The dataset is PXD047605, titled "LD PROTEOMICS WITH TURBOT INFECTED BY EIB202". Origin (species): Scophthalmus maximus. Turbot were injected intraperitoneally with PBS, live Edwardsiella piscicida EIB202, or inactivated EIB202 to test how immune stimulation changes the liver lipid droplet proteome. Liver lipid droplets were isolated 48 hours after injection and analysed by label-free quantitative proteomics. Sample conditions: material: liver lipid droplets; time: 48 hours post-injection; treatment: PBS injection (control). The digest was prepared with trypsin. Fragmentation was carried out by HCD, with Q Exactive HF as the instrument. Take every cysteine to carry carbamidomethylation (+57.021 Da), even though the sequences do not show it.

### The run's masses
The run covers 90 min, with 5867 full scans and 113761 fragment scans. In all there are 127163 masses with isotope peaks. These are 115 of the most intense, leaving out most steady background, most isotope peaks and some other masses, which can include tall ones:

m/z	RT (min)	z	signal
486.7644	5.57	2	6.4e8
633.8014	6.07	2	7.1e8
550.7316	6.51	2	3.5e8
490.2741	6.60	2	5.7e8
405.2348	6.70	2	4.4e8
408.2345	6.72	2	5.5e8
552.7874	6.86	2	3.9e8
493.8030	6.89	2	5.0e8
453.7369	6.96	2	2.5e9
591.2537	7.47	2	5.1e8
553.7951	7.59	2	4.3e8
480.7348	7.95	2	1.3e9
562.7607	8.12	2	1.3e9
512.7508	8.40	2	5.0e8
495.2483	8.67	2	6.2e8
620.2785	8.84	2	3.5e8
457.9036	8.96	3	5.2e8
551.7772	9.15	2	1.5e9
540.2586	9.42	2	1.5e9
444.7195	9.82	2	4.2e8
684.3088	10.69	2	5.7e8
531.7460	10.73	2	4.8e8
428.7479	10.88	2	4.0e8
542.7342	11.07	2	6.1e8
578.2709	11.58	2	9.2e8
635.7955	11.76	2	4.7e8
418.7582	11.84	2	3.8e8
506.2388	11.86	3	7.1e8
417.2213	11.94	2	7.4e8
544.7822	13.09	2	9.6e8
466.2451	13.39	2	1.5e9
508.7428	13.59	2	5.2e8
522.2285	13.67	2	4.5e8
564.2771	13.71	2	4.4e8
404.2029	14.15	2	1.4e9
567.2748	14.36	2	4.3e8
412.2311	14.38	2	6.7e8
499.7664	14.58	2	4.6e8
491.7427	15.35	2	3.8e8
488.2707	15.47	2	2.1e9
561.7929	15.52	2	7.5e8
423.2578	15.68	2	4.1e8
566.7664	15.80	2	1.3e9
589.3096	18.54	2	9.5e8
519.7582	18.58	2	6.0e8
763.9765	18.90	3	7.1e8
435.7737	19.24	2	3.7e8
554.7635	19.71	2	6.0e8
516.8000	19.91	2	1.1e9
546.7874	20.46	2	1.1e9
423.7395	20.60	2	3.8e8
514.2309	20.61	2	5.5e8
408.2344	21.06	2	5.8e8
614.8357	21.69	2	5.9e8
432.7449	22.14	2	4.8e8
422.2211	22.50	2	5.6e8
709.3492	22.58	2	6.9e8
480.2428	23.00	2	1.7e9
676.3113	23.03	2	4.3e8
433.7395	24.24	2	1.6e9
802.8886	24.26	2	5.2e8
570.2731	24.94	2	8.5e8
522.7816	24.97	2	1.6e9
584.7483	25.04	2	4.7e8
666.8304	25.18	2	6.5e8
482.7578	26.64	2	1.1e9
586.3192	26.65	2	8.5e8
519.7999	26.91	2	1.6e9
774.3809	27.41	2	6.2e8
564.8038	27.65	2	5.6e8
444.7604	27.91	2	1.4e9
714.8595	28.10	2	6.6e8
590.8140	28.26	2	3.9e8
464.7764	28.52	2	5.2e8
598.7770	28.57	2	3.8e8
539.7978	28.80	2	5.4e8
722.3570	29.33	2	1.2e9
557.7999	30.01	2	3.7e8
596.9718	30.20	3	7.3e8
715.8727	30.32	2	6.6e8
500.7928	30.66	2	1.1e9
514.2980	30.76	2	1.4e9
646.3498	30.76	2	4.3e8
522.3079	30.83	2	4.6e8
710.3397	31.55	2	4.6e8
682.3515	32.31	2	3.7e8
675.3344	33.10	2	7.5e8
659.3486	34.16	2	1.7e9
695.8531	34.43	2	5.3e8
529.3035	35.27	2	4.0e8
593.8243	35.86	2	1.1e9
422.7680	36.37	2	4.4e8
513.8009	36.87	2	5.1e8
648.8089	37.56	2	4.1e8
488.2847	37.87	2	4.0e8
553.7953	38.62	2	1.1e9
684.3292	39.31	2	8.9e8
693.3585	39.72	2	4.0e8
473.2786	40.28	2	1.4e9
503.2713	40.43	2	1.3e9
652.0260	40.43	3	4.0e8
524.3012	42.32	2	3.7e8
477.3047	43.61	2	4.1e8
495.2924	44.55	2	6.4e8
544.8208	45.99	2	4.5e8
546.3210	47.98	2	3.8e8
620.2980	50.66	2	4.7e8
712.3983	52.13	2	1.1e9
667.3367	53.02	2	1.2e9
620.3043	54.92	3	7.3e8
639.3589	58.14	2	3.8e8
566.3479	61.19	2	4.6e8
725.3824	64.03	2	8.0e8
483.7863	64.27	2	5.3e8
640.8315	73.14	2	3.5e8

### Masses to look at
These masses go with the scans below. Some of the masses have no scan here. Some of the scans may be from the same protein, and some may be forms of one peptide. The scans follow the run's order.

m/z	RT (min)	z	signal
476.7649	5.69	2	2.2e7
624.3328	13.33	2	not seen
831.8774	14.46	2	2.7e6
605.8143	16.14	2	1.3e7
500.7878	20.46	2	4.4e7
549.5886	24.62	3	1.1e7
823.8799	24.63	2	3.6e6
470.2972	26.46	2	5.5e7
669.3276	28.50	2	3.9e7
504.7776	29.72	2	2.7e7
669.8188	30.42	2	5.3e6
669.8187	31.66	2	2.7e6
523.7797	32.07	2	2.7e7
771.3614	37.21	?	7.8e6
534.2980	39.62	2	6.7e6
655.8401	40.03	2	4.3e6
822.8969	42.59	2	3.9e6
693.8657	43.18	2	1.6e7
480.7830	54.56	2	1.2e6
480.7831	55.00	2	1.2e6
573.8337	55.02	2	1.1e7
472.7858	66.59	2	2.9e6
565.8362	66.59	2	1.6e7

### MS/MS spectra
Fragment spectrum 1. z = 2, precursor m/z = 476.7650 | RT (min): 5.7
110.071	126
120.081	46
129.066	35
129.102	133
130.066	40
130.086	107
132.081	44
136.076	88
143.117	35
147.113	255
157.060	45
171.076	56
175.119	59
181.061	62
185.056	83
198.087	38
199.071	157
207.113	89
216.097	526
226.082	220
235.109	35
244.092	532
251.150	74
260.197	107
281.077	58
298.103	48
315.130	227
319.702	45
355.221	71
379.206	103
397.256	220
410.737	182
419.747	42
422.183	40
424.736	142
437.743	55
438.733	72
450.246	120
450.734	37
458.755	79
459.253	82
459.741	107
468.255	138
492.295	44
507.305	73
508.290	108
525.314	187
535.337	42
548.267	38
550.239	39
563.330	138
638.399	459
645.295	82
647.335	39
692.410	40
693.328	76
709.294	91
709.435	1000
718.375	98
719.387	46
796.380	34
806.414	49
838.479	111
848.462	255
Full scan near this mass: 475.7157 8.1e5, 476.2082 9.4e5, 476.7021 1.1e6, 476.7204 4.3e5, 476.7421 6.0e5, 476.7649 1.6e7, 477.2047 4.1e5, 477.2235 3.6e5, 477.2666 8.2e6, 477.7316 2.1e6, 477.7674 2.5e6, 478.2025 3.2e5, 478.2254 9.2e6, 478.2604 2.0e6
Top candidate: NEALQHIK
Posterior probability: 0.99
From: Complement component C3 isoform 3 (LOC118312169, A0A2U9BPE7)
Annotated peaks: 110.071 -> immonium H | 129.102 -> y1-H2O | 130.086 -> y1-NH3 | 147.113 -> y1 | 216.097 -> a2 | 226.082 -> b2-H2O | 244.092 -> b2 | 251.150 -> HI internal | 260.197 -> y2 | 298.103 -> b3-NH3 | 315.130 -> b3 | 319.702 -> y5++ | 355.221 -> y6++ | 379.206 -> LQH internal | 397.256 -> y3 | 410.737 -> y7-H2O++ | 450.246 -> ALQH internal | 468.255 -> parent-NH3++ | 492.295 -> LQHI internal | 507.305 -> y4-H2O | 508.290 -> y4-NH3 | 525.314 -> y4 | 638.399 -> y5 | 692.410 -> y6-NH3 | 693.328 -> b6 | 709.435 -> y6 | 806.414 -> b7 | 838.479 -> y7

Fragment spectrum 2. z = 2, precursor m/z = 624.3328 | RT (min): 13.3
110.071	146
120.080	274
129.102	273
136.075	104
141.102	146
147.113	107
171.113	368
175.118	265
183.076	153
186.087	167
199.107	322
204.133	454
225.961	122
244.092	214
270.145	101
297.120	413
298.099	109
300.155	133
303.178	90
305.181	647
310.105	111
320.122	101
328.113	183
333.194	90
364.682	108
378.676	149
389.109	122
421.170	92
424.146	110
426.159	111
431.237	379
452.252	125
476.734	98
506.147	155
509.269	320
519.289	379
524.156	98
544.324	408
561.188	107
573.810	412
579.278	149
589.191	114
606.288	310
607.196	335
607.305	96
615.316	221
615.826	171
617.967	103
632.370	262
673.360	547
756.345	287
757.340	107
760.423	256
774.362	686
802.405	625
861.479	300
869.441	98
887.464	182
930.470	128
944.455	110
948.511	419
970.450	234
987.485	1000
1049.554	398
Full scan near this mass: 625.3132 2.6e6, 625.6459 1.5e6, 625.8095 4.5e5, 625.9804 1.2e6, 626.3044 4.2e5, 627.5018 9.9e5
Top candidate: TPTSTQISVTGR
Posterior probability: 0.99
From: Complement component C3 isoform 3 (LOC118312169, A0A2U9BPE7)
Annotated peaks: 171.113 -> a2 | 175.118 -> y1 | 199.107 -> b2 | 300.155 -> b3 | 431.237 -> y8++ | 519.289 -> y5 | 573.810 -> y11++ | 615.826 -> parent-NH3++ | 632.370 -> y6 | 760.423 -> y7 | 861.479 -> y8 | 948.511 -> y9 | 1049.554 -> y10

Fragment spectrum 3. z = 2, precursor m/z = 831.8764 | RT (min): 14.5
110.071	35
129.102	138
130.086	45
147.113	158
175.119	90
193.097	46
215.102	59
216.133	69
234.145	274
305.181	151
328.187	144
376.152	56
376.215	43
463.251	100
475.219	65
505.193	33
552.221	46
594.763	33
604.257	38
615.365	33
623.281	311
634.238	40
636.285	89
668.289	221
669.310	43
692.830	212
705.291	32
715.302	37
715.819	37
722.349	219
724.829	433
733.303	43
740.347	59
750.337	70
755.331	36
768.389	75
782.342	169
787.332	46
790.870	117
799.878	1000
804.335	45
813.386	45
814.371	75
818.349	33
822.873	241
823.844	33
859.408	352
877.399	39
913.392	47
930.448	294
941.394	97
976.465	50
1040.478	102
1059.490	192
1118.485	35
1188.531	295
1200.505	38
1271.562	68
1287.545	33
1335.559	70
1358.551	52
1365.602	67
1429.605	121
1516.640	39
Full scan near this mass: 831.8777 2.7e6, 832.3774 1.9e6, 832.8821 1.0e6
Top candidate: VDLM(ox)EEAHVCSAASK
Posterior probability: 0.99
From: Complement component C3 isoform 3 (LOC118312169, A0A2U9BPE7)
Annotated peaks: 110.071 -> immonium H | 129.102 -> y1-H2O | 130.086 -> y1-NH3 | 147.113 -> y1 | 215.102 -> b2 | 216.133 -> y2-H2O | 234.145 -> y2 | 305.181 -> y3 | 328.187 -> b3 | 376.152 -> DLM(ox) internal | 376.215 -> y4 | 463.251 -> y5 | 475.219 -> b4 | 505.193 -> DLM(ox)E internal | 594.763 -> y11++ | 604.257 -> b5 | 623.281 -> y6 | 636.285 -> y12-CH4SO++ | 668.289 -> y12++ | 669.310 -> b6-CH4SO | 692.830 -> y13-CH4SO++ | 715.302 -> b13++ | 715.819 -> y13-H2O++ | 722.349 -> y7 | 724.829 -> y13++ | 733.303 -> b6 | 740.347 -> b7-CH4SO | 750.337 -> y14-CH4SO++ | 782.342 -> y14++ | 799.878 -> parent-CH4SO++ | 804.335 -> b7 | 822.873 -> parent-H2O++ | 859.408 -> y8 | 877.399 -> b8-CH4SO | 930.448 -> y9 | 941.394 -> b8 | 1040.478 -> b9 | 1059.490 -> y10 | 1188.531 -> y11 | 1200.505 -> b10 | 1271.562 -> y12-CH4SO | 1287.545 -> b11 | 1335.559 -> y12 | 1358.551 -> b12 | 1365.602 -> b13-CH4SO | 1429.605 -> b13 | 1516.640 -> b14

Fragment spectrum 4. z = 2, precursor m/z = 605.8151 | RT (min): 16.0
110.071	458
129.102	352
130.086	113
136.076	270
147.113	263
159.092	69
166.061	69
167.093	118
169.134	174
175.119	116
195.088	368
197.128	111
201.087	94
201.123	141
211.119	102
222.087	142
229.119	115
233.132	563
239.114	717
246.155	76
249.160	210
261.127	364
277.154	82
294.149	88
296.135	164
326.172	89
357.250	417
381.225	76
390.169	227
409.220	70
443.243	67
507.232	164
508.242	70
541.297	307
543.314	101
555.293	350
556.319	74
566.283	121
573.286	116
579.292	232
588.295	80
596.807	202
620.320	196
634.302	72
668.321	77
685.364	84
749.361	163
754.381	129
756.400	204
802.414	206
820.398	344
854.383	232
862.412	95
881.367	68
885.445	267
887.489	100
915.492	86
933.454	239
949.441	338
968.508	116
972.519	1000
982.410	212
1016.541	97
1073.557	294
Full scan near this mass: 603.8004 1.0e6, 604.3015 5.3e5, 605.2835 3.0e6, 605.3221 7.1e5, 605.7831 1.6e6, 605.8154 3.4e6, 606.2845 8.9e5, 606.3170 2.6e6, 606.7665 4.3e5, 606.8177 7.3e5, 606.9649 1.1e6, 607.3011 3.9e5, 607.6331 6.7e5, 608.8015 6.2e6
Top candidate: THGICVGEPLK
Posterior probability: 0.99
From: Complement component C3 isoform 3 (LOC118312169, A0A2U9BPE7)
Annotated peaks: 110.071 -> immonium H | 129.102 -> y1-H2O | 130.086 -> y1-NH3 | 147.113 -> y1 | 211.119 -> a2 | 239.114 -> b2 | 296.135 -> b3 | 357.250 -> y3 | 381.225 -> a4 | 409.220 -> b4 | 543.314 -> y5 | 555.293 -> y10++ | 596.807 -> parent-H2O++ | 668.321 -> b6 | 802.414 -> y7 | 854.383 -> b8 | 915.492 -> y8 | 972.519 -> y9

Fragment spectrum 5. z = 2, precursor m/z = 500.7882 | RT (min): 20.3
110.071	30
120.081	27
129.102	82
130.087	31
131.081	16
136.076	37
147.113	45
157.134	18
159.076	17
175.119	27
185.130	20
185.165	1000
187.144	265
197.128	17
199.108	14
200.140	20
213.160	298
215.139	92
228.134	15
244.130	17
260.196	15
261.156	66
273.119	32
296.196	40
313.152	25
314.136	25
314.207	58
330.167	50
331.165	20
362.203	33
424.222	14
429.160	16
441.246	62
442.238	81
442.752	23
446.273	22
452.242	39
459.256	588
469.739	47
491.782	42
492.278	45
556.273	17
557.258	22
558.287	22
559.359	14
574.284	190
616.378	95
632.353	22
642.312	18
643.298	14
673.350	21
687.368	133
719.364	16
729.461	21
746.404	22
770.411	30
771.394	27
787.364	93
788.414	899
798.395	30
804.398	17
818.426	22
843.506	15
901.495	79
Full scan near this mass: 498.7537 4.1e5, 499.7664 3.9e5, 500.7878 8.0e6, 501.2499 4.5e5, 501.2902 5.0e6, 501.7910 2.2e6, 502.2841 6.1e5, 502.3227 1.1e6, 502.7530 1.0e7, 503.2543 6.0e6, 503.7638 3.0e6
Top candidate: VITLDPTNK
Posterior probability: 0.99
From: Complement component C3 isoform 3 (LOC118312169, A0A2U9BPE7)
Annotated peaks: 129.102 -> y1-H2O | 130.087 -> y1-NH3 | 147.113 -> y1 | 185.165 -> a2 | 187.144 -> IT-CO internal | 197.128 -> IT-H2O internal | 199.108 -> PT internal | 213.160 -> b2 | 215.139 -> IT internal | 244.130 -> y2-NH3 | 261.156 -> y2 | 296.196 -> b3-H2O | 313.152 -> PTN internal | 314.136 -> DPT internal | 314.207 -> b3 | 330.167 -> TLD internal | 362.203 -> y3 | 441.246 -> y4-H2O | 459.256 -> y4 | 491.782 -> parent-H2O++ | 492.278 -> parent-NH3++ | 556.273 -> y5-H2O | 557.258 -> y5-NH3 | 574.284 -> y5 | 687.368 -> y6 | 770.411 -> y7-H2O | 771.394 -> y7-NH3 | 788.414 -> y7 | 901.495 -> y8

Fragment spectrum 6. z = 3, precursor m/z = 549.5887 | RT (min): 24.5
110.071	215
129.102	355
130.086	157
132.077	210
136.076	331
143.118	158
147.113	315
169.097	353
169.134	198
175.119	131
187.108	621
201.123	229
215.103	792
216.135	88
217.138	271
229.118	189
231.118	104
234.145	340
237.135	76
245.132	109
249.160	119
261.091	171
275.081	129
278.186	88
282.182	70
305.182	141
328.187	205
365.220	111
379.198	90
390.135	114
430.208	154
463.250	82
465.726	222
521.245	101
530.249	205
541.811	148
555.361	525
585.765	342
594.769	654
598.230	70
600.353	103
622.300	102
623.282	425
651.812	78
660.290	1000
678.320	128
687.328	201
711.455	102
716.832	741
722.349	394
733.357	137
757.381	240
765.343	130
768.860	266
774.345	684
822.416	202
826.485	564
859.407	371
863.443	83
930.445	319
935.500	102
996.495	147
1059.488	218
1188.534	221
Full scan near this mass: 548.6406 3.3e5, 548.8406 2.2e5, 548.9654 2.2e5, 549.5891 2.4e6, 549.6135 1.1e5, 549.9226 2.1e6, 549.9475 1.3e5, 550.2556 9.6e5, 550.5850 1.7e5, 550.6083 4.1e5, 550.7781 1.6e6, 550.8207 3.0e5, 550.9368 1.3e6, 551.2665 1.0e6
Against scan 3, the neutral mass is about 15.99 Da lighter. Recurring here: scan 3's y5, y6, y7, y8, y9, y10, y11 and y11++. Moved by the same mass, divided by the ion's charge: scan 3's y12++ to 660.290, y13++ to 716.832, y14++ to 774.345.
Top candidate: VDLMEEAHVCSAASK
Posterior probability: 0.99
From: Complement component C3 isoform 3 (LOC118312169, A0A2U9BPE7)
Annotated peaks: 110.071 -> immonium H | 129.102 -> y1-H2O | 130.086 -> y1-NH3 | 147.113 -> y1 | 187.108 -> a2 | 201.123 -> DL-CO internal | 215.103 -> b2 | 216.135 -> y2-H2O | 217.138 -> LM-CO internal | 229.118 -> DL internal | 234.145 -> y2 | 237.135 -> HV internal | 245.132 -> LM internal | 261.091 -> ME internal | 305.182 -> y3 | 328.187 -> b3 | 390.135 -> MEE internal | 430.208 -> y8++ | 463.250 -> y5 | 465.726 -> y9++ | 521.245 -> y10-H2O++ | 530.249 -> y10++ | 585.765 -> y11-H2O++ | 594.769 -> y11++ | 623.282 -> y6 | 660.290 -> y12++ | 716.832 -> y13++ | 722.349 -> y7 | 765.343 -> y14-H2O++ | 774.345 -> y14++ | 859.407 -> y8 | 930.445 -> y9 | 1059.488 -> y10 | 1188.534 -> y11

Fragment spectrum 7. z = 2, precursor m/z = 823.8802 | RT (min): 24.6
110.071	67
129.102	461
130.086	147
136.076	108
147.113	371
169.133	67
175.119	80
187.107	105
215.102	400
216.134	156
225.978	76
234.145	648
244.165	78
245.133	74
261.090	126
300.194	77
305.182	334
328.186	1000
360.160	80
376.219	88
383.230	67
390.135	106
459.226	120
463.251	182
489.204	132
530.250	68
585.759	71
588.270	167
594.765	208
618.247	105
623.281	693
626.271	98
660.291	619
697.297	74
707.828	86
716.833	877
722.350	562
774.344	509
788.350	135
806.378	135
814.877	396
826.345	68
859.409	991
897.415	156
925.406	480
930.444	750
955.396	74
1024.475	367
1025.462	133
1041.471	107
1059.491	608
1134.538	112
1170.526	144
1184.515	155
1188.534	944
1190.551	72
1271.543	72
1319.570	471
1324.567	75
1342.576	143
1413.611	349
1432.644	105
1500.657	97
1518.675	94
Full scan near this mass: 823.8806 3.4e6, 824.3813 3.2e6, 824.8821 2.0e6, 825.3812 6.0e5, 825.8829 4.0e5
Same neutral mass as scan 6, in a different charge state and at about the same time. Recurring here: scan 6's y9, y10, y10++, y11, y11++, y12++, y13++ and y14++.
Top candidate: VDLMEEAHVCSAASK
Posterior probability: 0.99
From: Complement component C3 isoform 3 (LOC118312169, A0A2U9BPE7)
Annotated peaks: 110.071 -> immonium H | 129.102 -> y1-H2O | 130.086 -> y1-NH3 | 147.113 -> y1 | 187.107 -> a2 | 215.102 -> b2 | 216.134 -> y2-H2O | 234.145 -> y2 | 245.133 -> LM internal | 261.090 -> ME internal | 300.194 -> a3 | 305.182 -> y3 | 328.186 -> b3 | 360.160 -> DLM internal | 376.219 -> y4 | 390.135 -> MEE internal | 459.226 -> b4 | 463.251 -> y5 | 489.204 -> DLME internal | 530.250 -> y10++ | 585.759 -> y11-H2O++ | 588.270 -> b5 | 594.765 -> y11++ | 623.281 -> y6 | 660.291 -> y12++ | 707.828 -> y13-H2O++ | 716.833 -> y13++ | 722.350 -> y7 | 774.344 -> y14++ | 788.350 -> b7 | 814.877 -> parent-H2O++ | 859.409 -> y8 | 897.415 -> a8 | 925.406 -> b8 | 930.444 -> y9 | 1024.475 -> b9 | 1041.471 -> y10-H2O | 1059.491 -> y10 | 1170.526 -> y11-H2O | 1184.515 -> b10 | 1188.534 -> y11 | 1271.543 -> b11 | 1319.570 -> y12 | 1324.567 -> b12-H2O | 1342.576 -> b12 | 1413.611 -> b13 | 1432.644 -> y13 | 1500.657 -> b14

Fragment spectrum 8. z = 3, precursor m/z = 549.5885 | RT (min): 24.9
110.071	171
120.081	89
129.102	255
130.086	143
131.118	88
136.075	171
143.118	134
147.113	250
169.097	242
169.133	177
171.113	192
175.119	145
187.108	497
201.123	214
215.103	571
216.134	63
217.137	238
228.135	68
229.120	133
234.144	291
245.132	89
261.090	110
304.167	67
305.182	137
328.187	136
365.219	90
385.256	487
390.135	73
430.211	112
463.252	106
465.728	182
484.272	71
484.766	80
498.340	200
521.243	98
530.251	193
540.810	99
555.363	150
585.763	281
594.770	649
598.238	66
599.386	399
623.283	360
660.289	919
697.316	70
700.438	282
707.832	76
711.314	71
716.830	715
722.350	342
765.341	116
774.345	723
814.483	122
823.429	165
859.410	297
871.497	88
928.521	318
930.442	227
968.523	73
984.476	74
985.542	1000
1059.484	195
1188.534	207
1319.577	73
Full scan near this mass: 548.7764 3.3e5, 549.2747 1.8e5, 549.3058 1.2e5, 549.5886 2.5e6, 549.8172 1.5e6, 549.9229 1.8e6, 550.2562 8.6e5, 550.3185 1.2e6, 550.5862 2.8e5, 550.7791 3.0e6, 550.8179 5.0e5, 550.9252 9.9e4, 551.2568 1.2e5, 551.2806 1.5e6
The same precursor as scan 6 and at about the same time. Recurring here: that scan's y9++, y10, y10++, y11, y11++, y12++, y13++ and y14++.
Top candidate: VDLMEEAHVCSAASK
Posterior probability: 0.99
From: Complement component C3 isoform 3 (LOC118312169, A0A2U9BPE7)
Annotated peaks: 110.071 -> immonium H | 129.102 -> y1-H2O | 130.086 -> y1-NH3 | 147.113 -> y1 | 187.108 -> a2 | 201.123 -> DL-CO internal | 215.103 -> b2 | 216.134 -> y2-H2O | 217.137 -> LM-CO internal | 229.120 -> DL internal | 234.144 -> y2 | 245.132 -> LM internal | 261.090 -> ME internal | 305.182 -> y3 | 328.187 -> b3 | 390.135 -> MEE internal | 430.211 -> y8++ | 463.252 -> y5 | 465.728 -> y9++ | 521.243 -> y10-H2O++ | 530.251 -> y10++ | 585.763 -> y11-H2O++ | 594.770 -> y11++ | 623.283 -> y6 | 660.289 -> y12++ | 707.832 -> y13-H2O++ | 716.830 -> y13++ | 722.350 -> y7 | 765.341 -> y14-H2O++ | 774.345 -> y14++ | 859.410 -> y8 | 930.442 -> y9 | 1059.484 -> y10 | 1188.534 -> y11 | 1319.577 -> y12

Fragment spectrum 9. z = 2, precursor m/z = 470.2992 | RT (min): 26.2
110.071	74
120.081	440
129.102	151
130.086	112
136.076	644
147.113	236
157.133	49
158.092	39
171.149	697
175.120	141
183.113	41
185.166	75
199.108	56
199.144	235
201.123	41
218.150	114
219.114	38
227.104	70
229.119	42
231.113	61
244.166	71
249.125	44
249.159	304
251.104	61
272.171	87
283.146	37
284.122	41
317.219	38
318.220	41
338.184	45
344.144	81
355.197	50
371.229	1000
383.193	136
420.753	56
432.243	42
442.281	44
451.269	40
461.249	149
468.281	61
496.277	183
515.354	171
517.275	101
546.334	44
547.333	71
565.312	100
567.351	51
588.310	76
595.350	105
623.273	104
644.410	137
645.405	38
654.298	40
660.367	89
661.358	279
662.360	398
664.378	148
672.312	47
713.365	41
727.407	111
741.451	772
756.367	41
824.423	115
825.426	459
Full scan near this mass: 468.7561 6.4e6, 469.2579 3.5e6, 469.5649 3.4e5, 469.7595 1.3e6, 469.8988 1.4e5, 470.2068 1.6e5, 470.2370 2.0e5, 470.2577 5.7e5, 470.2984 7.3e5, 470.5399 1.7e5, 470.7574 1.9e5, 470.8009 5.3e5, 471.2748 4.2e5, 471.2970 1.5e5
Top candidate: VVPEGVLVK
Posterior probability: 0.95
From: Complement component C3 isoform 3 (LOC118312169, A0A2U9BPE7)
Annotated peaks: 129.102 -> y1-H2O | 130.086 -> y1-NH3 | 147.113 -> y1 | 171.149 -> a2 | 199.144 -> b2 | 284.122 -> PEG internal | 371.229 -> y7++ | 383.193 -> VPEG internal | 496.277 -> PEGVL internal | 515.354 -> y5 | 741.451 -> y7

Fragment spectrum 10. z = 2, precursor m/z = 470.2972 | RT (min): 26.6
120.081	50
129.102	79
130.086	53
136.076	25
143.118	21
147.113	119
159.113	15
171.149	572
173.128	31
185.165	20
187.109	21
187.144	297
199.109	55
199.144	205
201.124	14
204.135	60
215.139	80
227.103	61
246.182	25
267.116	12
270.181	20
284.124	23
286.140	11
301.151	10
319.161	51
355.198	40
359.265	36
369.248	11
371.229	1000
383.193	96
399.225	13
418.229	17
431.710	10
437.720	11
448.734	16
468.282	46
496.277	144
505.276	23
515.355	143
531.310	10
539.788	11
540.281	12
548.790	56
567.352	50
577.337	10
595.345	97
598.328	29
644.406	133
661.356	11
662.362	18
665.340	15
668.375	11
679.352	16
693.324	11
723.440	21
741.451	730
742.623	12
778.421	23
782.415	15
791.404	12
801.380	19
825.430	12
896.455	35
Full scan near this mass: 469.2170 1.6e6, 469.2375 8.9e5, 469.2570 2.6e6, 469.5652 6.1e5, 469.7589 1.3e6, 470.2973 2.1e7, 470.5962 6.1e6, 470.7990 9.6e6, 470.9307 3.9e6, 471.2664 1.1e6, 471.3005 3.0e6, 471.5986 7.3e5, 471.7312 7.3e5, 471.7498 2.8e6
Same precursor as scan 9 and at about the same time. Shared peaks include scan 9's b2, y1, y5, y7 and y7++.
Top candidate: VVPEGVLVK
Posterior probability: 0.99
From: Complement component C3 isoform 3 (LOC118312169, A0A2U9BPE7)
Annotated peaks: 129.102 -> y1-H2O | 130.086 -> y1-NH3 | 147.113 -> y1 | 171.149 -> a2 | 199.109 -> PE-CO internal | 199.144 -> b2 | 227.103 -> PE internal | 246.182 -> y2 | 270.181 -> GVL internal | 284.124 -> PEG internal | 286.140 -> EGV internal | 359.265 -> y3 | 369.248 -> GVLV internal | 371.229 -> y7++ | 383.193 -> VPEG internal | 399.225 -> EGVL internal | 496.277 -> PEGVL internal | 515.355 -> y5 | 595.345 -> PEGVLV internal | 723.440 -> y7-H2O | 741.451 -> y7

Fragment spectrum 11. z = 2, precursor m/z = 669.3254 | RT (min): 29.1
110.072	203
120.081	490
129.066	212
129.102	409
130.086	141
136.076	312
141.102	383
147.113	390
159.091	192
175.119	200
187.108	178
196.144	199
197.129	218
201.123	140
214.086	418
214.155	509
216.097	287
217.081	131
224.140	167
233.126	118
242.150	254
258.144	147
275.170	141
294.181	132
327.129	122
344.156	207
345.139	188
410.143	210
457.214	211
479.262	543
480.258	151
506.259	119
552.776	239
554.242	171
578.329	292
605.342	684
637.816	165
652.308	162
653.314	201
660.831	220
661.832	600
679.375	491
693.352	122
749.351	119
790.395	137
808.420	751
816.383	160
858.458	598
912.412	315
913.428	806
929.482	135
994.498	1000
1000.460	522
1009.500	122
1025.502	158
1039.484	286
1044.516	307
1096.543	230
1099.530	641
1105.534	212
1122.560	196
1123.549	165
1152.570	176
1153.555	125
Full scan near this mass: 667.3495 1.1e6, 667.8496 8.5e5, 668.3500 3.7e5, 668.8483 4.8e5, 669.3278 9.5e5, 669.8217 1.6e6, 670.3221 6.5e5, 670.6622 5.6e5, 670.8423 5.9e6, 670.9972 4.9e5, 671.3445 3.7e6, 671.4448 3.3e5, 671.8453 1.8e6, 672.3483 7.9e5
Top candidate: TNQWETVGFQK
Posterior probability: 0.99
From: Complement component C3 isoform 3 (LOC118312169, A0A2U9BPE7)
Annotated peaks: 120.081 -> immonium F | 129.102 -> y1-H2O | 130.086 -> y1-NH3 | 147.113 -> y1 | 159.091 -> immonium W | 216.097 -> b2 | 258.144 -> y2-NH3 | 275.170 -> y2 | 327.129 -> b3-NH3 | 344.156 -> b3 | 479.262 -> y4 | 552.776 -> y9-H2O++ | 578.329 -> y5 | 679.375 -> y6 | 808.420 -> y7 | 994.498 -> y8 | 1105.534 -> y9-NH3 | 1122.560 -> y9

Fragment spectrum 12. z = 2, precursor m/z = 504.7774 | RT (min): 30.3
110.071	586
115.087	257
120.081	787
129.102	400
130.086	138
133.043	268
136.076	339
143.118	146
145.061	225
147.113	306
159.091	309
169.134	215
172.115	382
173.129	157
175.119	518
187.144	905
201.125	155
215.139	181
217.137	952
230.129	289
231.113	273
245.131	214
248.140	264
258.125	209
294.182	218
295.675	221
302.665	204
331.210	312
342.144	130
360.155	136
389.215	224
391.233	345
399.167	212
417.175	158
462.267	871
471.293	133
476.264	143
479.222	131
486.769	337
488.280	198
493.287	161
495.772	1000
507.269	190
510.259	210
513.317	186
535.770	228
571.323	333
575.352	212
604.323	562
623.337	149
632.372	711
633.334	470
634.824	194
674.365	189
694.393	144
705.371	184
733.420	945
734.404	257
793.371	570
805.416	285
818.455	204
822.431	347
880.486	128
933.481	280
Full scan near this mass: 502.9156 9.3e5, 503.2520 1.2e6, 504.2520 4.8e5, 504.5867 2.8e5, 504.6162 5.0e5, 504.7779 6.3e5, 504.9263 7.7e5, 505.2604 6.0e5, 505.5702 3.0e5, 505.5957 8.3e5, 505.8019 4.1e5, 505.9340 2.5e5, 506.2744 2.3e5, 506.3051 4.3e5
Top candidate: QFTGISLSR
Posterior probability: 0.99
From: Complement component C3 isoform 3 (LOC118312169, A0A2U9BPE7)
Annotated peaks: 120.081 -> immonium F | 175.119 -> y1 | 248.140 -> a2 | 258.125 -> b2-H2O | 360.155 -> b3-NH3 | 417.175 -> b4-NH3 | 462.267 -> y4 | 495.772 -> parent-H2O++ | 575.352 -> y5 | 632.372 -> y6 | 733.420 -> y7 | 880.486 -> y8

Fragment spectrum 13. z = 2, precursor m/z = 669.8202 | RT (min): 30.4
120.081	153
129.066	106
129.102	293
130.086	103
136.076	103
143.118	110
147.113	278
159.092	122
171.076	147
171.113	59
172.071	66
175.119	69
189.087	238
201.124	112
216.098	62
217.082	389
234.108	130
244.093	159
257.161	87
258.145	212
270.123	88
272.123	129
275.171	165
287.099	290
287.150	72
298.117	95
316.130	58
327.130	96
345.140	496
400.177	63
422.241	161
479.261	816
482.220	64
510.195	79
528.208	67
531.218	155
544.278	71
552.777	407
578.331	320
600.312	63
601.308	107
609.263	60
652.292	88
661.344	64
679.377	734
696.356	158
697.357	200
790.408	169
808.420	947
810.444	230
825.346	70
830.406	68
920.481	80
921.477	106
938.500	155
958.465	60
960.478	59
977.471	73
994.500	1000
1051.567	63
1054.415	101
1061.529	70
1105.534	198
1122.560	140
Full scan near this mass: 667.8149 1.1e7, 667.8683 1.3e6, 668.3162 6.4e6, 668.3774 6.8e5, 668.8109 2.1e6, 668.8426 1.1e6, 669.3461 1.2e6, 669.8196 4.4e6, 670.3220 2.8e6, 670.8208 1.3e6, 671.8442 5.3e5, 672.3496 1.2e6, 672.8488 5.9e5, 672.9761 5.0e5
Relative to scan 11, this peptide measures about 0.99 Da heavier. Shared peaks include scan 11's y1, y2, y4, y5, y6, y7, y8 and y9. Shifted by that mass: scan 11's b2 to 217.082, b3 to 345.140.
Top candidate: TN(deam)QWETVGFQK
Posterior probability: 0.95
From: Complement component C3 isoform 3 (LOC118312169, A0A2U9BPE7)
Annotated peaks: 120.081 -> immonium F | 129.102 -> y1-H2O | 130.086 -> y1-NH3 | 147.113 -> y1 | 159.092 -> immonium W | 189.087 -> a2 | 201.124 -> TV internal | 216.098 -> N(deam)Q-CO internal | 217.082 -> b2 | 244.093 -> N(deam)Q internal | 257.161 -> y2-H2O | 258.145 -> y2-NH3 | 275.171 -> y2 | 298.117 -> WE-H2O internal | 316.130 -> WE internal | 327.130 -> b3-H2O | 345.140 -> b3 | 422.241 -> y3 | 479.261 -> y4 | 531.218 -> b4 | 552.777 -> y9-H2O++ | 578.331 -> y5 | 679.377 -> y6 | 790.408 -> y7-H2O | 808.420 -> y7 | 977.471 -> y8-NH3 | 994.500 -> y8 | 1105.534 -> y9-NH3 | 1122.560 -> y9

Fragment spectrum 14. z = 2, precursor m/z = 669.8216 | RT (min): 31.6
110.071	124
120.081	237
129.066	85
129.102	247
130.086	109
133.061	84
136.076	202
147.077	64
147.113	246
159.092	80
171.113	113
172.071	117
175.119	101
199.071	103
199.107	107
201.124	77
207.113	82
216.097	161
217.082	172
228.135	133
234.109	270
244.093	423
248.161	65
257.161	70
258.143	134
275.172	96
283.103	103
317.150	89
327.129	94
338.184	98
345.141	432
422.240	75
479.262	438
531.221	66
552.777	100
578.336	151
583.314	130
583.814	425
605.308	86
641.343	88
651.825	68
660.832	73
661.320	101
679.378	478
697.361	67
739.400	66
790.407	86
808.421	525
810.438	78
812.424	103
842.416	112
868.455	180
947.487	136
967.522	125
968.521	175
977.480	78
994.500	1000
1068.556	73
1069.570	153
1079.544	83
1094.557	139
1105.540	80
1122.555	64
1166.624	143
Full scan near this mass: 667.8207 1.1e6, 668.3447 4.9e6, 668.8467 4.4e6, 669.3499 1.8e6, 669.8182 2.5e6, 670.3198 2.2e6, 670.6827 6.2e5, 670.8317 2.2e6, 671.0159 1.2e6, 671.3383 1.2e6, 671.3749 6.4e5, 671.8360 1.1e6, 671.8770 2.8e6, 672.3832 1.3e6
The same precursor as scan 13. The peaks in common include scan 13's y2, y3, y4, y5, y6, y7, y8 and y9.
Top candidate: TN(deam)QWETVGFQK
Posterior probability: 0.98
From: Complement component C3 isoform 3 (LOC118312169, A0A2U9BPE7)
Annotated peaks: 120.081 -> immonium F | 129.102 -> y1-H2O | 130.086 -> y1-NH3 | 147.113 -> y1 | 159.092 -> immonium W | 199.071 -> b2-H2O | 201.124 -> TV internal | 216.097 -> N(deam)Q-CO internal | 217.082 -> b2 | 244.093 -> N(deam)Q internal | 257.161 -> y2-H2O | 258.143 -> y2-NH3 | 275.172 -> y2 | 317.150 -> a3 | 327.129 -> b3-H2O | 345.141 -> b3 | 422.240 -> y3 | 479.262 -> y4 | 531.221 -> b4 | 552.777 -> y9-H2O++ | 578.336 -> y5 | 679.378 -> y6 | 790.407 -> y7-H2O | 808.421 -> y7 | 977.480 -> y8-NH3 | 994.500 -> y8 | 1105.540 -> y9-NH3 | 1122.555 -> y9

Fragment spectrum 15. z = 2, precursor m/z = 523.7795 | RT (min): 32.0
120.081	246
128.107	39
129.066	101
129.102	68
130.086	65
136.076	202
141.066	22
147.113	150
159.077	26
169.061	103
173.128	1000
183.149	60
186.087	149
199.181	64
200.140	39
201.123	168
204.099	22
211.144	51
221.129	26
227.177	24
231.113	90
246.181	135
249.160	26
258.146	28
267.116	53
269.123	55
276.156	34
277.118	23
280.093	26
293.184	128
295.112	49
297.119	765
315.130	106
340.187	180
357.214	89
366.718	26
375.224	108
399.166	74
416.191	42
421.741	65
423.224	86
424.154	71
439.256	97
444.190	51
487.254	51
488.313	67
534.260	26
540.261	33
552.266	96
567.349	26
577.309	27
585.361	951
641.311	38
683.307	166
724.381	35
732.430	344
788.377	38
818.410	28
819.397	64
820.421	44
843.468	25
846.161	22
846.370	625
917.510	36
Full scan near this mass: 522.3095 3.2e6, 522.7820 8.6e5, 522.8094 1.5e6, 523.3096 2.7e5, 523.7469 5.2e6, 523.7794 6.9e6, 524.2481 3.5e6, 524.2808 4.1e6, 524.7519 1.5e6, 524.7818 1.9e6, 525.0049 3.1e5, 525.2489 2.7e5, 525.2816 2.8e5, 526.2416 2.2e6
Top candidate: EGQFPIEVK
Posterior probability: 0.99
From: Complement component C3 isoform 3 (LOC118312169, A0A2U9BPE7)
Annotated peaks: 120.081 -> immonium F | 129.102 -> y1-H2O | 130.086 -> y1-NH3 | 147.113 -> y1 | 159.077 -> a2 | 169.061 -> b2-H2O | 183.149 -> PI-CO internal | 186.087 -> GQ internal | 211.144 -> PI internal | 246.181 -> y2 | 293.184 -> y5++ | 297.119 -> b3-H2O | 315.130 -> b3 | 340.187 -> PIE internal | 357.214 -> y3-H2O | 366.718 -> y6++ | 375.224 -> y3 | 421.741 -> y7-H2O++ | 439.256 -> PIEV internal | 444.190 -> b4-H2O | 487.254 -> FPIE internal | 488.313 -> y4 | 567.349 -> y5-H2O | 585.361 -> y5 | 732.430 -> y6 | 843.468 -> y7-NH3 | 917.510 -> y8
Likely interfering peptide: SIYMEFEK, 2+, precursor 523.75. Ions: 201.123 -> b2 | 276.156 -> y2 | 423.224 -> y3 | 552.266 -> y4 | 683.307 -> y5 | 846.370 -> y6

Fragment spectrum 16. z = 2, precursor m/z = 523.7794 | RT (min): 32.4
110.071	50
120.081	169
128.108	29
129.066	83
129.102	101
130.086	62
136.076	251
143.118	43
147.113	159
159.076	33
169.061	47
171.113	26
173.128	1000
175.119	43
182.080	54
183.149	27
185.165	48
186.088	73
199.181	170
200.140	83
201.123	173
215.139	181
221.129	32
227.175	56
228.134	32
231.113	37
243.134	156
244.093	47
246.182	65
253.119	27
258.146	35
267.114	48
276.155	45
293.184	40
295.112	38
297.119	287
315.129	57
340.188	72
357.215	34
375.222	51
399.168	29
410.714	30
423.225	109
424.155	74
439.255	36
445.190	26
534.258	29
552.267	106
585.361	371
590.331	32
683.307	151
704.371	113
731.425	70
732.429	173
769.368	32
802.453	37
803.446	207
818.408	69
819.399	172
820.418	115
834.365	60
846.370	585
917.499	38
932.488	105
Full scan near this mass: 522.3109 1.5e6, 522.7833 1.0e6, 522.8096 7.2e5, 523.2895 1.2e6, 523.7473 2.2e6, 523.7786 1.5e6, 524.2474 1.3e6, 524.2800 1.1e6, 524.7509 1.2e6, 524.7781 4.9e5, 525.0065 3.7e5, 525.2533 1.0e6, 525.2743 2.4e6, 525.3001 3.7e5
Same precursor as scan 15 and at about the same time. Recurring here: that scan's b3, y1, y2, y3, y5, y5++ and y6.
Top candidate: EGQFPIEVK
Posterior probability: 0.99
From: Complement component C3 isoform 3 (LOC118312169, A0A2U9BPE7)
Annotated peaks: 120.081 -> immonium F | 129.102 -> y1-H2O | 130.086 -> y1-NH3 | 147.113 -> y1 | 159.076 -> a2 | 169.061 -> b2-H2O | 246.182 -> y2 | 293.184 -> y5++ | 297.119 -> b3-H2O | 315.129 -> b3 | 340.188 -> PIE internal | 357.215 -> y3-H2O | 375.222 -> y3 | 439.255 -> PIEV internal | 585.361 -> y5 | 732.429 -> y6
Likely interfering peptide: SIYMEFEK, 2+, precursor 523.75. Ions: 201.123 -> b2 | 276.155 -> y2 | 423.225 -> y3 | 552.267 -> y4 | 683.307 -> y5 | 846.370 -> y6

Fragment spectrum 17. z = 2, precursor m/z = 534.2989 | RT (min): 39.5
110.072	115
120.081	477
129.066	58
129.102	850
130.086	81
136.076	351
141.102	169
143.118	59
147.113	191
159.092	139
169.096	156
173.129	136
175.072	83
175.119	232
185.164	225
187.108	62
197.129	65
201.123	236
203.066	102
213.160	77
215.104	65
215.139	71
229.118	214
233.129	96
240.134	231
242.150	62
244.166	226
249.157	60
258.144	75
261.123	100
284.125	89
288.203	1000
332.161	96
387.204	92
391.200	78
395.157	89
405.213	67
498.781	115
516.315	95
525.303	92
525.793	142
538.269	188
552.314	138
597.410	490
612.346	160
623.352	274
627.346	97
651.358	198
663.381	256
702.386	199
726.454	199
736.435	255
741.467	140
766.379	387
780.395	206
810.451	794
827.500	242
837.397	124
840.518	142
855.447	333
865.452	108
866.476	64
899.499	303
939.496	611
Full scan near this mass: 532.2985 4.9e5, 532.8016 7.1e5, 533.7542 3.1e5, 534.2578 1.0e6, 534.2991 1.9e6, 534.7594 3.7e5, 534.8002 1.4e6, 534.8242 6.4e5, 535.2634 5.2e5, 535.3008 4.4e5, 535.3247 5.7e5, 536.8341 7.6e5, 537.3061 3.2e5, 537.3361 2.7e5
Top candidate: KEFFIDLR
Posterior probability: 0.99
From: Complement component C3 isoform 3 (LOC118312169, A0A2U9BPE7)
Annotated peaks: 120.081 -> immonium F | 175.119 -> y1 | 240.134 -> b2-H2O | 258.144 -> b2 | 288.203 -> y2 | 387.204 -> b3-H2O | 405.213 -> b3 | 516.315 -> y4 | 663.381 -> y5 | 780.395 -> b6 | 810.451 -> y6 | 939.496 -> y7

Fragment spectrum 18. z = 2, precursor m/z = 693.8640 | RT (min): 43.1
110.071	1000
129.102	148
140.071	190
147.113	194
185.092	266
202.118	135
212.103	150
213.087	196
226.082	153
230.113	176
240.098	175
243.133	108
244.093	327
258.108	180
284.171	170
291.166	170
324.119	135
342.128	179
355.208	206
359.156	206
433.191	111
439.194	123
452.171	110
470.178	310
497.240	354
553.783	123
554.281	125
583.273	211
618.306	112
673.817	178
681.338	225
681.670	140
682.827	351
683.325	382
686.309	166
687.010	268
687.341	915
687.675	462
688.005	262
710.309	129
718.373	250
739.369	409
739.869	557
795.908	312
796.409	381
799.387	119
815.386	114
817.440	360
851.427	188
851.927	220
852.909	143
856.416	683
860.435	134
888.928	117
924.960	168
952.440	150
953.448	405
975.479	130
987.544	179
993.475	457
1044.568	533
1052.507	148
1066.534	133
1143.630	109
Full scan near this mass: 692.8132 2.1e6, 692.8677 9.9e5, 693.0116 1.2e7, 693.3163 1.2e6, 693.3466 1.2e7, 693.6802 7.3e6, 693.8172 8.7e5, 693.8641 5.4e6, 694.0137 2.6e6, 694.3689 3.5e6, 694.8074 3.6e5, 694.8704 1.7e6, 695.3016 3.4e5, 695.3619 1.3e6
Top candidate: ENVGGLVENAISGK
Posterior probability: 0.99
From: Complement component C3 isoform 3 (LOC118312169, A0A2U9BPE7)
Annotated peaks: 129.102 -> y1-H2O | 147.113 -> y1 | 226.082 -> b2-H2O | 244.093 -> b2 | 291.166 -> y3 | 439.194 -> b5-H2O | 718.373 -> y7 | 817.440 -> y8 | 987.544 -> y10 | 1044.568 -> y11 | 1143.630 -> y12
Likely interfering peptide: QTEQLIEEIHGLTDDAHK, 3+, precursor 693.01. Ions: 230.113 -> b2 | 284.171 -> y2 | 355.208 -> y3 | 359.156 -> b3 | 686.309 -> y6 | 856.416 -> y8 | 993.475 -> y9

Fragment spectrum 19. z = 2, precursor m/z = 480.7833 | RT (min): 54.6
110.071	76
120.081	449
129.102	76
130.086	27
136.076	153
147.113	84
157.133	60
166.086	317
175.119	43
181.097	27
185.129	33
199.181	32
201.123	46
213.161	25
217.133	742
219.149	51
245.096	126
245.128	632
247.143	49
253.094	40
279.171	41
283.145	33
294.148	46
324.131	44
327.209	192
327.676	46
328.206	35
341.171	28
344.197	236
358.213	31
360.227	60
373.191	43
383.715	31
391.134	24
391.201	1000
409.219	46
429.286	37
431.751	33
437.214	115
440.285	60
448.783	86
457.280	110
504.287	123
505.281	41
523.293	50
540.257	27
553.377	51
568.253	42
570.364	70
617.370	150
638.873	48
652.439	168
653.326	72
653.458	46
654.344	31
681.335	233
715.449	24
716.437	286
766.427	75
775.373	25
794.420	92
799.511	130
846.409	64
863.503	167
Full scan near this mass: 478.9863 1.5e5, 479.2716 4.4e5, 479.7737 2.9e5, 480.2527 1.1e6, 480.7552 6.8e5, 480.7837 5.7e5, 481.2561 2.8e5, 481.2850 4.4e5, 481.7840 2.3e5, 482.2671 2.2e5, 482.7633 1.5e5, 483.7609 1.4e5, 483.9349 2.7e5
Top candidate: PFVIIPM(ox)K
Posterior probability: 0.99
From: Complement component C3 isoform 3 (LOC118312169, A0A2U9BPE7)
Annotated peaks: 120.081 -> immonium F | 129.102 -> y1-H2O | 130.086 -> y1-NH3 | 147.113 -> y1 | 213.161 -> VI internal | 217.133 -> a2 | 219.149 -> FV-CO internal | 245.096 -> PM(ox) internal | 245.128 -> b2 | 247.143 -> FV internal | 294.148 -> y2 | 344.197 -> b3 | 360.227 -> FVI internal | 373.191 -> y3-H2O | 391.201 -> y3 | 429.286 -> a4 | 440.285 -> y4-CH4SO | 448.783 -> parent-CH4SO++ | 457.280 -> b4 | 504.287 -> y4 | 570.364 -> b5 | 617.370 -> y5 | 652.439 -> y6-CH4SO | 716.437 -> y6 | 799.511 -> y7-CH4SO | 863.503 -> y7

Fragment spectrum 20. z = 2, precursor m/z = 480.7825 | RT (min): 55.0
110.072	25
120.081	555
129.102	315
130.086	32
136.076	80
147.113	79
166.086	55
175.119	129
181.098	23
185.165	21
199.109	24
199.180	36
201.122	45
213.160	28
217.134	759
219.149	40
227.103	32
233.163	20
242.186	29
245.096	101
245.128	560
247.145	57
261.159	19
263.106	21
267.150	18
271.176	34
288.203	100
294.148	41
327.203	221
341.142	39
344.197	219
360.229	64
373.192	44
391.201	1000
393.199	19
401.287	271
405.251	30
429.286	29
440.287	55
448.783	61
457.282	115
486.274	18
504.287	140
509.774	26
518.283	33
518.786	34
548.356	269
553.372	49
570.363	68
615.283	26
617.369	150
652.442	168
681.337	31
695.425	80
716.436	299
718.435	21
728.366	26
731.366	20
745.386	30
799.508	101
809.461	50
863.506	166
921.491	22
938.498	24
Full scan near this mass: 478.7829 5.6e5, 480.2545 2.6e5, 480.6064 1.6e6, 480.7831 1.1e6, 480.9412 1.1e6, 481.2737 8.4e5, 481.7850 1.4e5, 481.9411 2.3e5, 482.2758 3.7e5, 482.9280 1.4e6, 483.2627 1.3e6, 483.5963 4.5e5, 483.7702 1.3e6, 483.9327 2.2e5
Same precursor as scan 19 and at about the same time. Shared peaks include that scan's b5, y1, y2, y3, y4, y5, y6 and y7.
Top candidate: PFVIIPM(ox)K
Posterior probability: 0.99
From: Complement component C3 isoform 3 (LOC118312169, A0A2U9BPE7)
Annotated peaks: 120.081 -> immonium F | 129.102 -> y1-H2O | 130.086 -> y1-NH3 | 147.113 -> y1 | 185.165 -> VI-CO internal | 213.160 -> VI internal | 217.134 -> a2 | 219.149 -> FV-CO internal | 245.096 -> PM(ox) internal | 245.128 -> b2 | 247.145 -> FV internal | 294.148 -> y2 | 327.203 -> y3-CH4SO | 344.197 -> b3 | 360.229 -> FVI internal | 373.192 -> y3-H2O | 391.201 -> y3 | 429.286 -> a4 | 440.287 -> y4-CH4SO | 448.783 -> parent-CH4SO++ | 457.282 -> b4 | 486.274 -> y4-H2O | 504.287 -> y4 | 553.372 -> y5-CH4SO | 570.363 -> b5 | 617.369 -> y5 | 652.442 -> y6-CH4SO | 716.436 -> y6 | 799.508 -> y7-CH4SO | 863.506 -> y7

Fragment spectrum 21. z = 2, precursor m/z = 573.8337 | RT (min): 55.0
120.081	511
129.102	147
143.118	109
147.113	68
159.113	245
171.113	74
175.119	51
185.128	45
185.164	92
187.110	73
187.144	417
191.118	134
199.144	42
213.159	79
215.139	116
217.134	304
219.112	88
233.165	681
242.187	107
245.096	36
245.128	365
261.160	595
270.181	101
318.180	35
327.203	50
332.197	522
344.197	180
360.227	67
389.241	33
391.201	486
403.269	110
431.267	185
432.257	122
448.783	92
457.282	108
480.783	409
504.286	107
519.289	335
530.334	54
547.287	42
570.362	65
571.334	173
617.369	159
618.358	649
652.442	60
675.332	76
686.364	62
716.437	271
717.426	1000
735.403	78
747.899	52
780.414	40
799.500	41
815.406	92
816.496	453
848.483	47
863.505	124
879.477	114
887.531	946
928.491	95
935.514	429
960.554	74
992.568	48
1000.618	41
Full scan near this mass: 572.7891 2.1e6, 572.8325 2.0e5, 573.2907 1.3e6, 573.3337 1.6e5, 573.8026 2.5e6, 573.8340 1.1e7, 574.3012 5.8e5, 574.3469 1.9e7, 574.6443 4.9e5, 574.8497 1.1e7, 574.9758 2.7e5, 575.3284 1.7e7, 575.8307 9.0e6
Against scan 19, the neutral mass is about 186.10 Da heavier. The peaks in common include scan 19's y1, y3, y4, y5, y6 and y7.
Top candidate: SVPFVIIPM(ox)K
Posterior probability: 0.99
From: Complement component C3 isoform 3 (LOC118312169, A0A2U9BPE7)
Annotated peaks: 120.081 -> immonium F | 129.102 -> y1-H2O | 147.113 -> y1 | 159.113 -> a2 | 187.110 -> b2 | 327.203 -> y3-CH4SO | 344.197 -> VPF internal | 360.227 -> FVI internal | 391.201 -> y3 | 432.257 -> y7++ | 448.783 -> y8-CH4SO++ | 457.282 -> PFVI internal | 480.783 -> y8++ | 504.286 -> y4 | 570.362 -> PFVII internal | 617.369 -> y5 | 652.442 -> y6-CH4SO | 716.437 -> y6 | 863.505 -> y7 | 960.554 -> y8
Likely interfering peptide: FLAVVVSSLGR, 2+, precursor 574.35. Ions: 175.119 -> y1 | 261.160 -> b2 | 332.197 -> b3 | 431.267 -> b4 | 519.289 -> y5 | 530.334 -> b5 | 618.358 -> y6 | 717.426 -> y7 | 816.496 -> y8 | 887.531 -> y9 | 1000.618 -> y10

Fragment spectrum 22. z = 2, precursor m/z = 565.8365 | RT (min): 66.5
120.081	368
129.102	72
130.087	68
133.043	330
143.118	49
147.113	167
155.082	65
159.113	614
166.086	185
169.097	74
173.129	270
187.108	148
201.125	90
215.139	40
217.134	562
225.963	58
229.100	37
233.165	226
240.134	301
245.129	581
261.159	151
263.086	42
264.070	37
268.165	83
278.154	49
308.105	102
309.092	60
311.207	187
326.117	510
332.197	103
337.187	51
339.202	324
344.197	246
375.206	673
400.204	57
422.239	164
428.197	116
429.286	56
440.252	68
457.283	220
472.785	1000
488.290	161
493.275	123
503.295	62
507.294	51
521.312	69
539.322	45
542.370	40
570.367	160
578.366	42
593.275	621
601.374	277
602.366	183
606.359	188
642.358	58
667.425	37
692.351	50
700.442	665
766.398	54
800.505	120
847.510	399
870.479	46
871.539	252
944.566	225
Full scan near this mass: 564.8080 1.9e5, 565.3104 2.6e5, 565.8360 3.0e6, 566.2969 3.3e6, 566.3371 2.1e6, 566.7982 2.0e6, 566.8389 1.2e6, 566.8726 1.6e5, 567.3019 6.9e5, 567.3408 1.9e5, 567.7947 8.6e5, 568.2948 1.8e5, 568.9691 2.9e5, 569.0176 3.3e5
Against scan 21, this peptide measures about 15.99 Da lighter. Recurring here: that scan's b2 and y1. Moved by the same mass: that scan's y3 to 375.206, y4 to 488.290, y5 to 601.374, y6 to 700.442, y7 to 847.510.
Top candidate: SVPFVIIPMK
Posterior probability: 0.99
From: Complement component C3 isoform 3 (LOC118312169, A0A2U9BPE7)
Annotated peaks: 120.081 -> immonium F | 129.102 -> y1-H2O | 130.087 -> y1-NH3 | 147.113 -> y1 | 159.113 -> a2 | 169.097 -> b2-H2O | 187.108 -> b2 | 278.154 -> y2 | 344.197 -> VPF internal | 375.206 -> y3 | 457.283 -> PFVI internal | 472.785 -> y8++ | 488.290 -> y4 | 570.367 -> PFVII internal | 601.374 -> y5 | 700.442 -> y6 | 847.510 -> y7 | 944.566 -> y8
Likely interfering peptide: FLAVVVSALGR, 2+, precursor 566.35. Ions: 261.159 -> b2 | 332.197 -> b3 | 503.295 -> y5 | 602.366 -> y6 | 871.539 -> y9

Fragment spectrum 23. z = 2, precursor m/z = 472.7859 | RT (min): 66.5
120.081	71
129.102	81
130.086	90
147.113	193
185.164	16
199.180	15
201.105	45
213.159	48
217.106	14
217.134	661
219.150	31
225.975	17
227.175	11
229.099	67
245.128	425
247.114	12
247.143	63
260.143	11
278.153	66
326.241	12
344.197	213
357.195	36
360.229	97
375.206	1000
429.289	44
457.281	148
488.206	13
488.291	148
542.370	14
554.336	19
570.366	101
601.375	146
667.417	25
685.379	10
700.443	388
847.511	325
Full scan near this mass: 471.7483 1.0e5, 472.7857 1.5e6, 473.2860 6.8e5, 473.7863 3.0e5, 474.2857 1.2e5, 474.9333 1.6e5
Relative to scan 20, the neutral mass is about 15.99 Da lighter. Shared peaks include scan 20's b2, b3, b4, b5 and y1. Moved by the same mass: that scan's y2 to 278.153, y3 to 375.206, y4 to 488.291, y5 to 601.375, y6 to 700.443.
Top candidate: PFVIIPMK
Posterior probability: 0.99
From: Complement component C3 isoform 3 (LOC118312169, A0A2U9BPE7)
Annotated peaks: 120.081 -> immonium F | 129.102 -> y1-H2O | 130.086 -> y1-NH3 | 147.113 -> y1 | 185.164 -> VI-CO internal | 199.180 -> II-CO internal | 201.105 -> PM-CO internal | 213.159 -> VI internal | 217.134 -> a2 | 219.150 -> FV-CO internal | 227.175 -> II internal | 229.099 -> PM internal | 245.128 -> b2 | 247.143 -> FV internal | 260.143 -> y2-H2O | 278.153 -> y2 | 344.197 -> b3 | 357.195 -> y3-H2O | 360.229 -> FVI internal | 375.206 -> y3 | 429.289 -> a4 | 457.281 -> b4 | 488.291 -> y4 | 542.370 -> a5 | 570.366 -> b5 | 601.375 -> y5 | 667.417 -> b6 | 700.443 -> y6 | 847.511 -> y7

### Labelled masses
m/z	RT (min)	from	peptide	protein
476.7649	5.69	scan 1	NEALQHIK	Complement component C3 isoform 3 (A0A2U9BPE7)
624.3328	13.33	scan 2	TPTSTQISVTGR	Complement component C3 isoform 3 (A0A2U9BPE7)
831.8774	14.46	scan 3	VDLM(ox)EEAHVCSAASK	Complement component C3 isoform 3 (A0A2U9BPE7)
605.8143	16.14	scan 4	THGICVGEPLK	Complement component C3 isoform 3 (A0A2U9BPE7)
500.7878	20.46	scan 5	VITLDPTNK	Complement component C3 isoform 3 (A0A2U9BPE7)
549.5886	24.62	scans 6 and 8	VDLMEEAHVCSAASK	Complement component C3 isoform 3 (A0A2U9BPE7)
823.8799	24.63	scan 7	VDLMEEAHVCSAASK	Complement component C3 isoform 3 (A0A2U9BPE7)
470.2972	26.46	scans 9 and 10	VVPEGVLVK	Complement component C3 isoform 3 (A0A2U9BPE7)
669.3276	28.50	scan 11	TNQWETVGFQK	Complement component C3 isoform 3 (A0A2U9BPE7)
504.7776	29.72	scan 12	QFTGISLSR	Complement component C3 isoform 3 (A0A2U9BPE7)
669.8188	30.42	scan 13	TN(deam)QWETVGFQK	Complement component C3 isoform 3 (A0A2U9BPE7)
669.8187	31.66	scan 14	TN(deam)QWETVGFQK	Complement component C3 isoform 3 (A0A2U9BPE7)
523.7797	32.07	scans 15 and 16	EGQFPIEVK	Complement component C3 isoform 3 (A0A2U9BPE7)
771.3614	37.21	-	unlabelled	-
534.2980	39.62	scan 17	KEFFIDLR	Complement component C3 isoform 3 (A0A2U9BPE7)
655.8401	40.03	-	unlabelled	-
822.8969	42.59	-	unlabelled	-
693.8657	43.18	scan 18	ENVGGLVENAISGK	Complement component C3 isoform 3 (A0A2U9BPE7)
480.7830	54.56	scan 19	PFVIIPM(ox)K	Complement component C3 isoform 3 (A0A2U9BPE7)
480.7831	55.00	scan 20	PFVIIPM(ox)K	Complement component C3 isoform 3 (A0A2U9BPE7)
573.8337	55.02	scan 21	SVPFVIIPM(ox)K	Complement component C3 isoform 3 (A0A2U9BPE7)
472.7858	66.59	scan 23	PFVIIPMK	Complement component C3 isoform 3 (A0A2U9BPE7)
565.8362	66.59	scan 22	SVPFVIIPMK	Complement component C3 isoform 3 (A0A2U9BPE7)

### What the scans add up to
- Scans 1, 2, 3, 4, 5, 6, 7, 8, 9, 10, 11, 12, 13, 14, 15, 16, 17, 18, 19, 20, 21, 22 and 23: 13 peptides of Complement component C3 isoform 3 (LOC118312169, A0A2U9BPE7). These scans cover residues 799-818, 823-830, 859-873, 890-908, 926-934, 938-946, 969-994, 1027-1037 and 1039-1046 of its 1658 residues.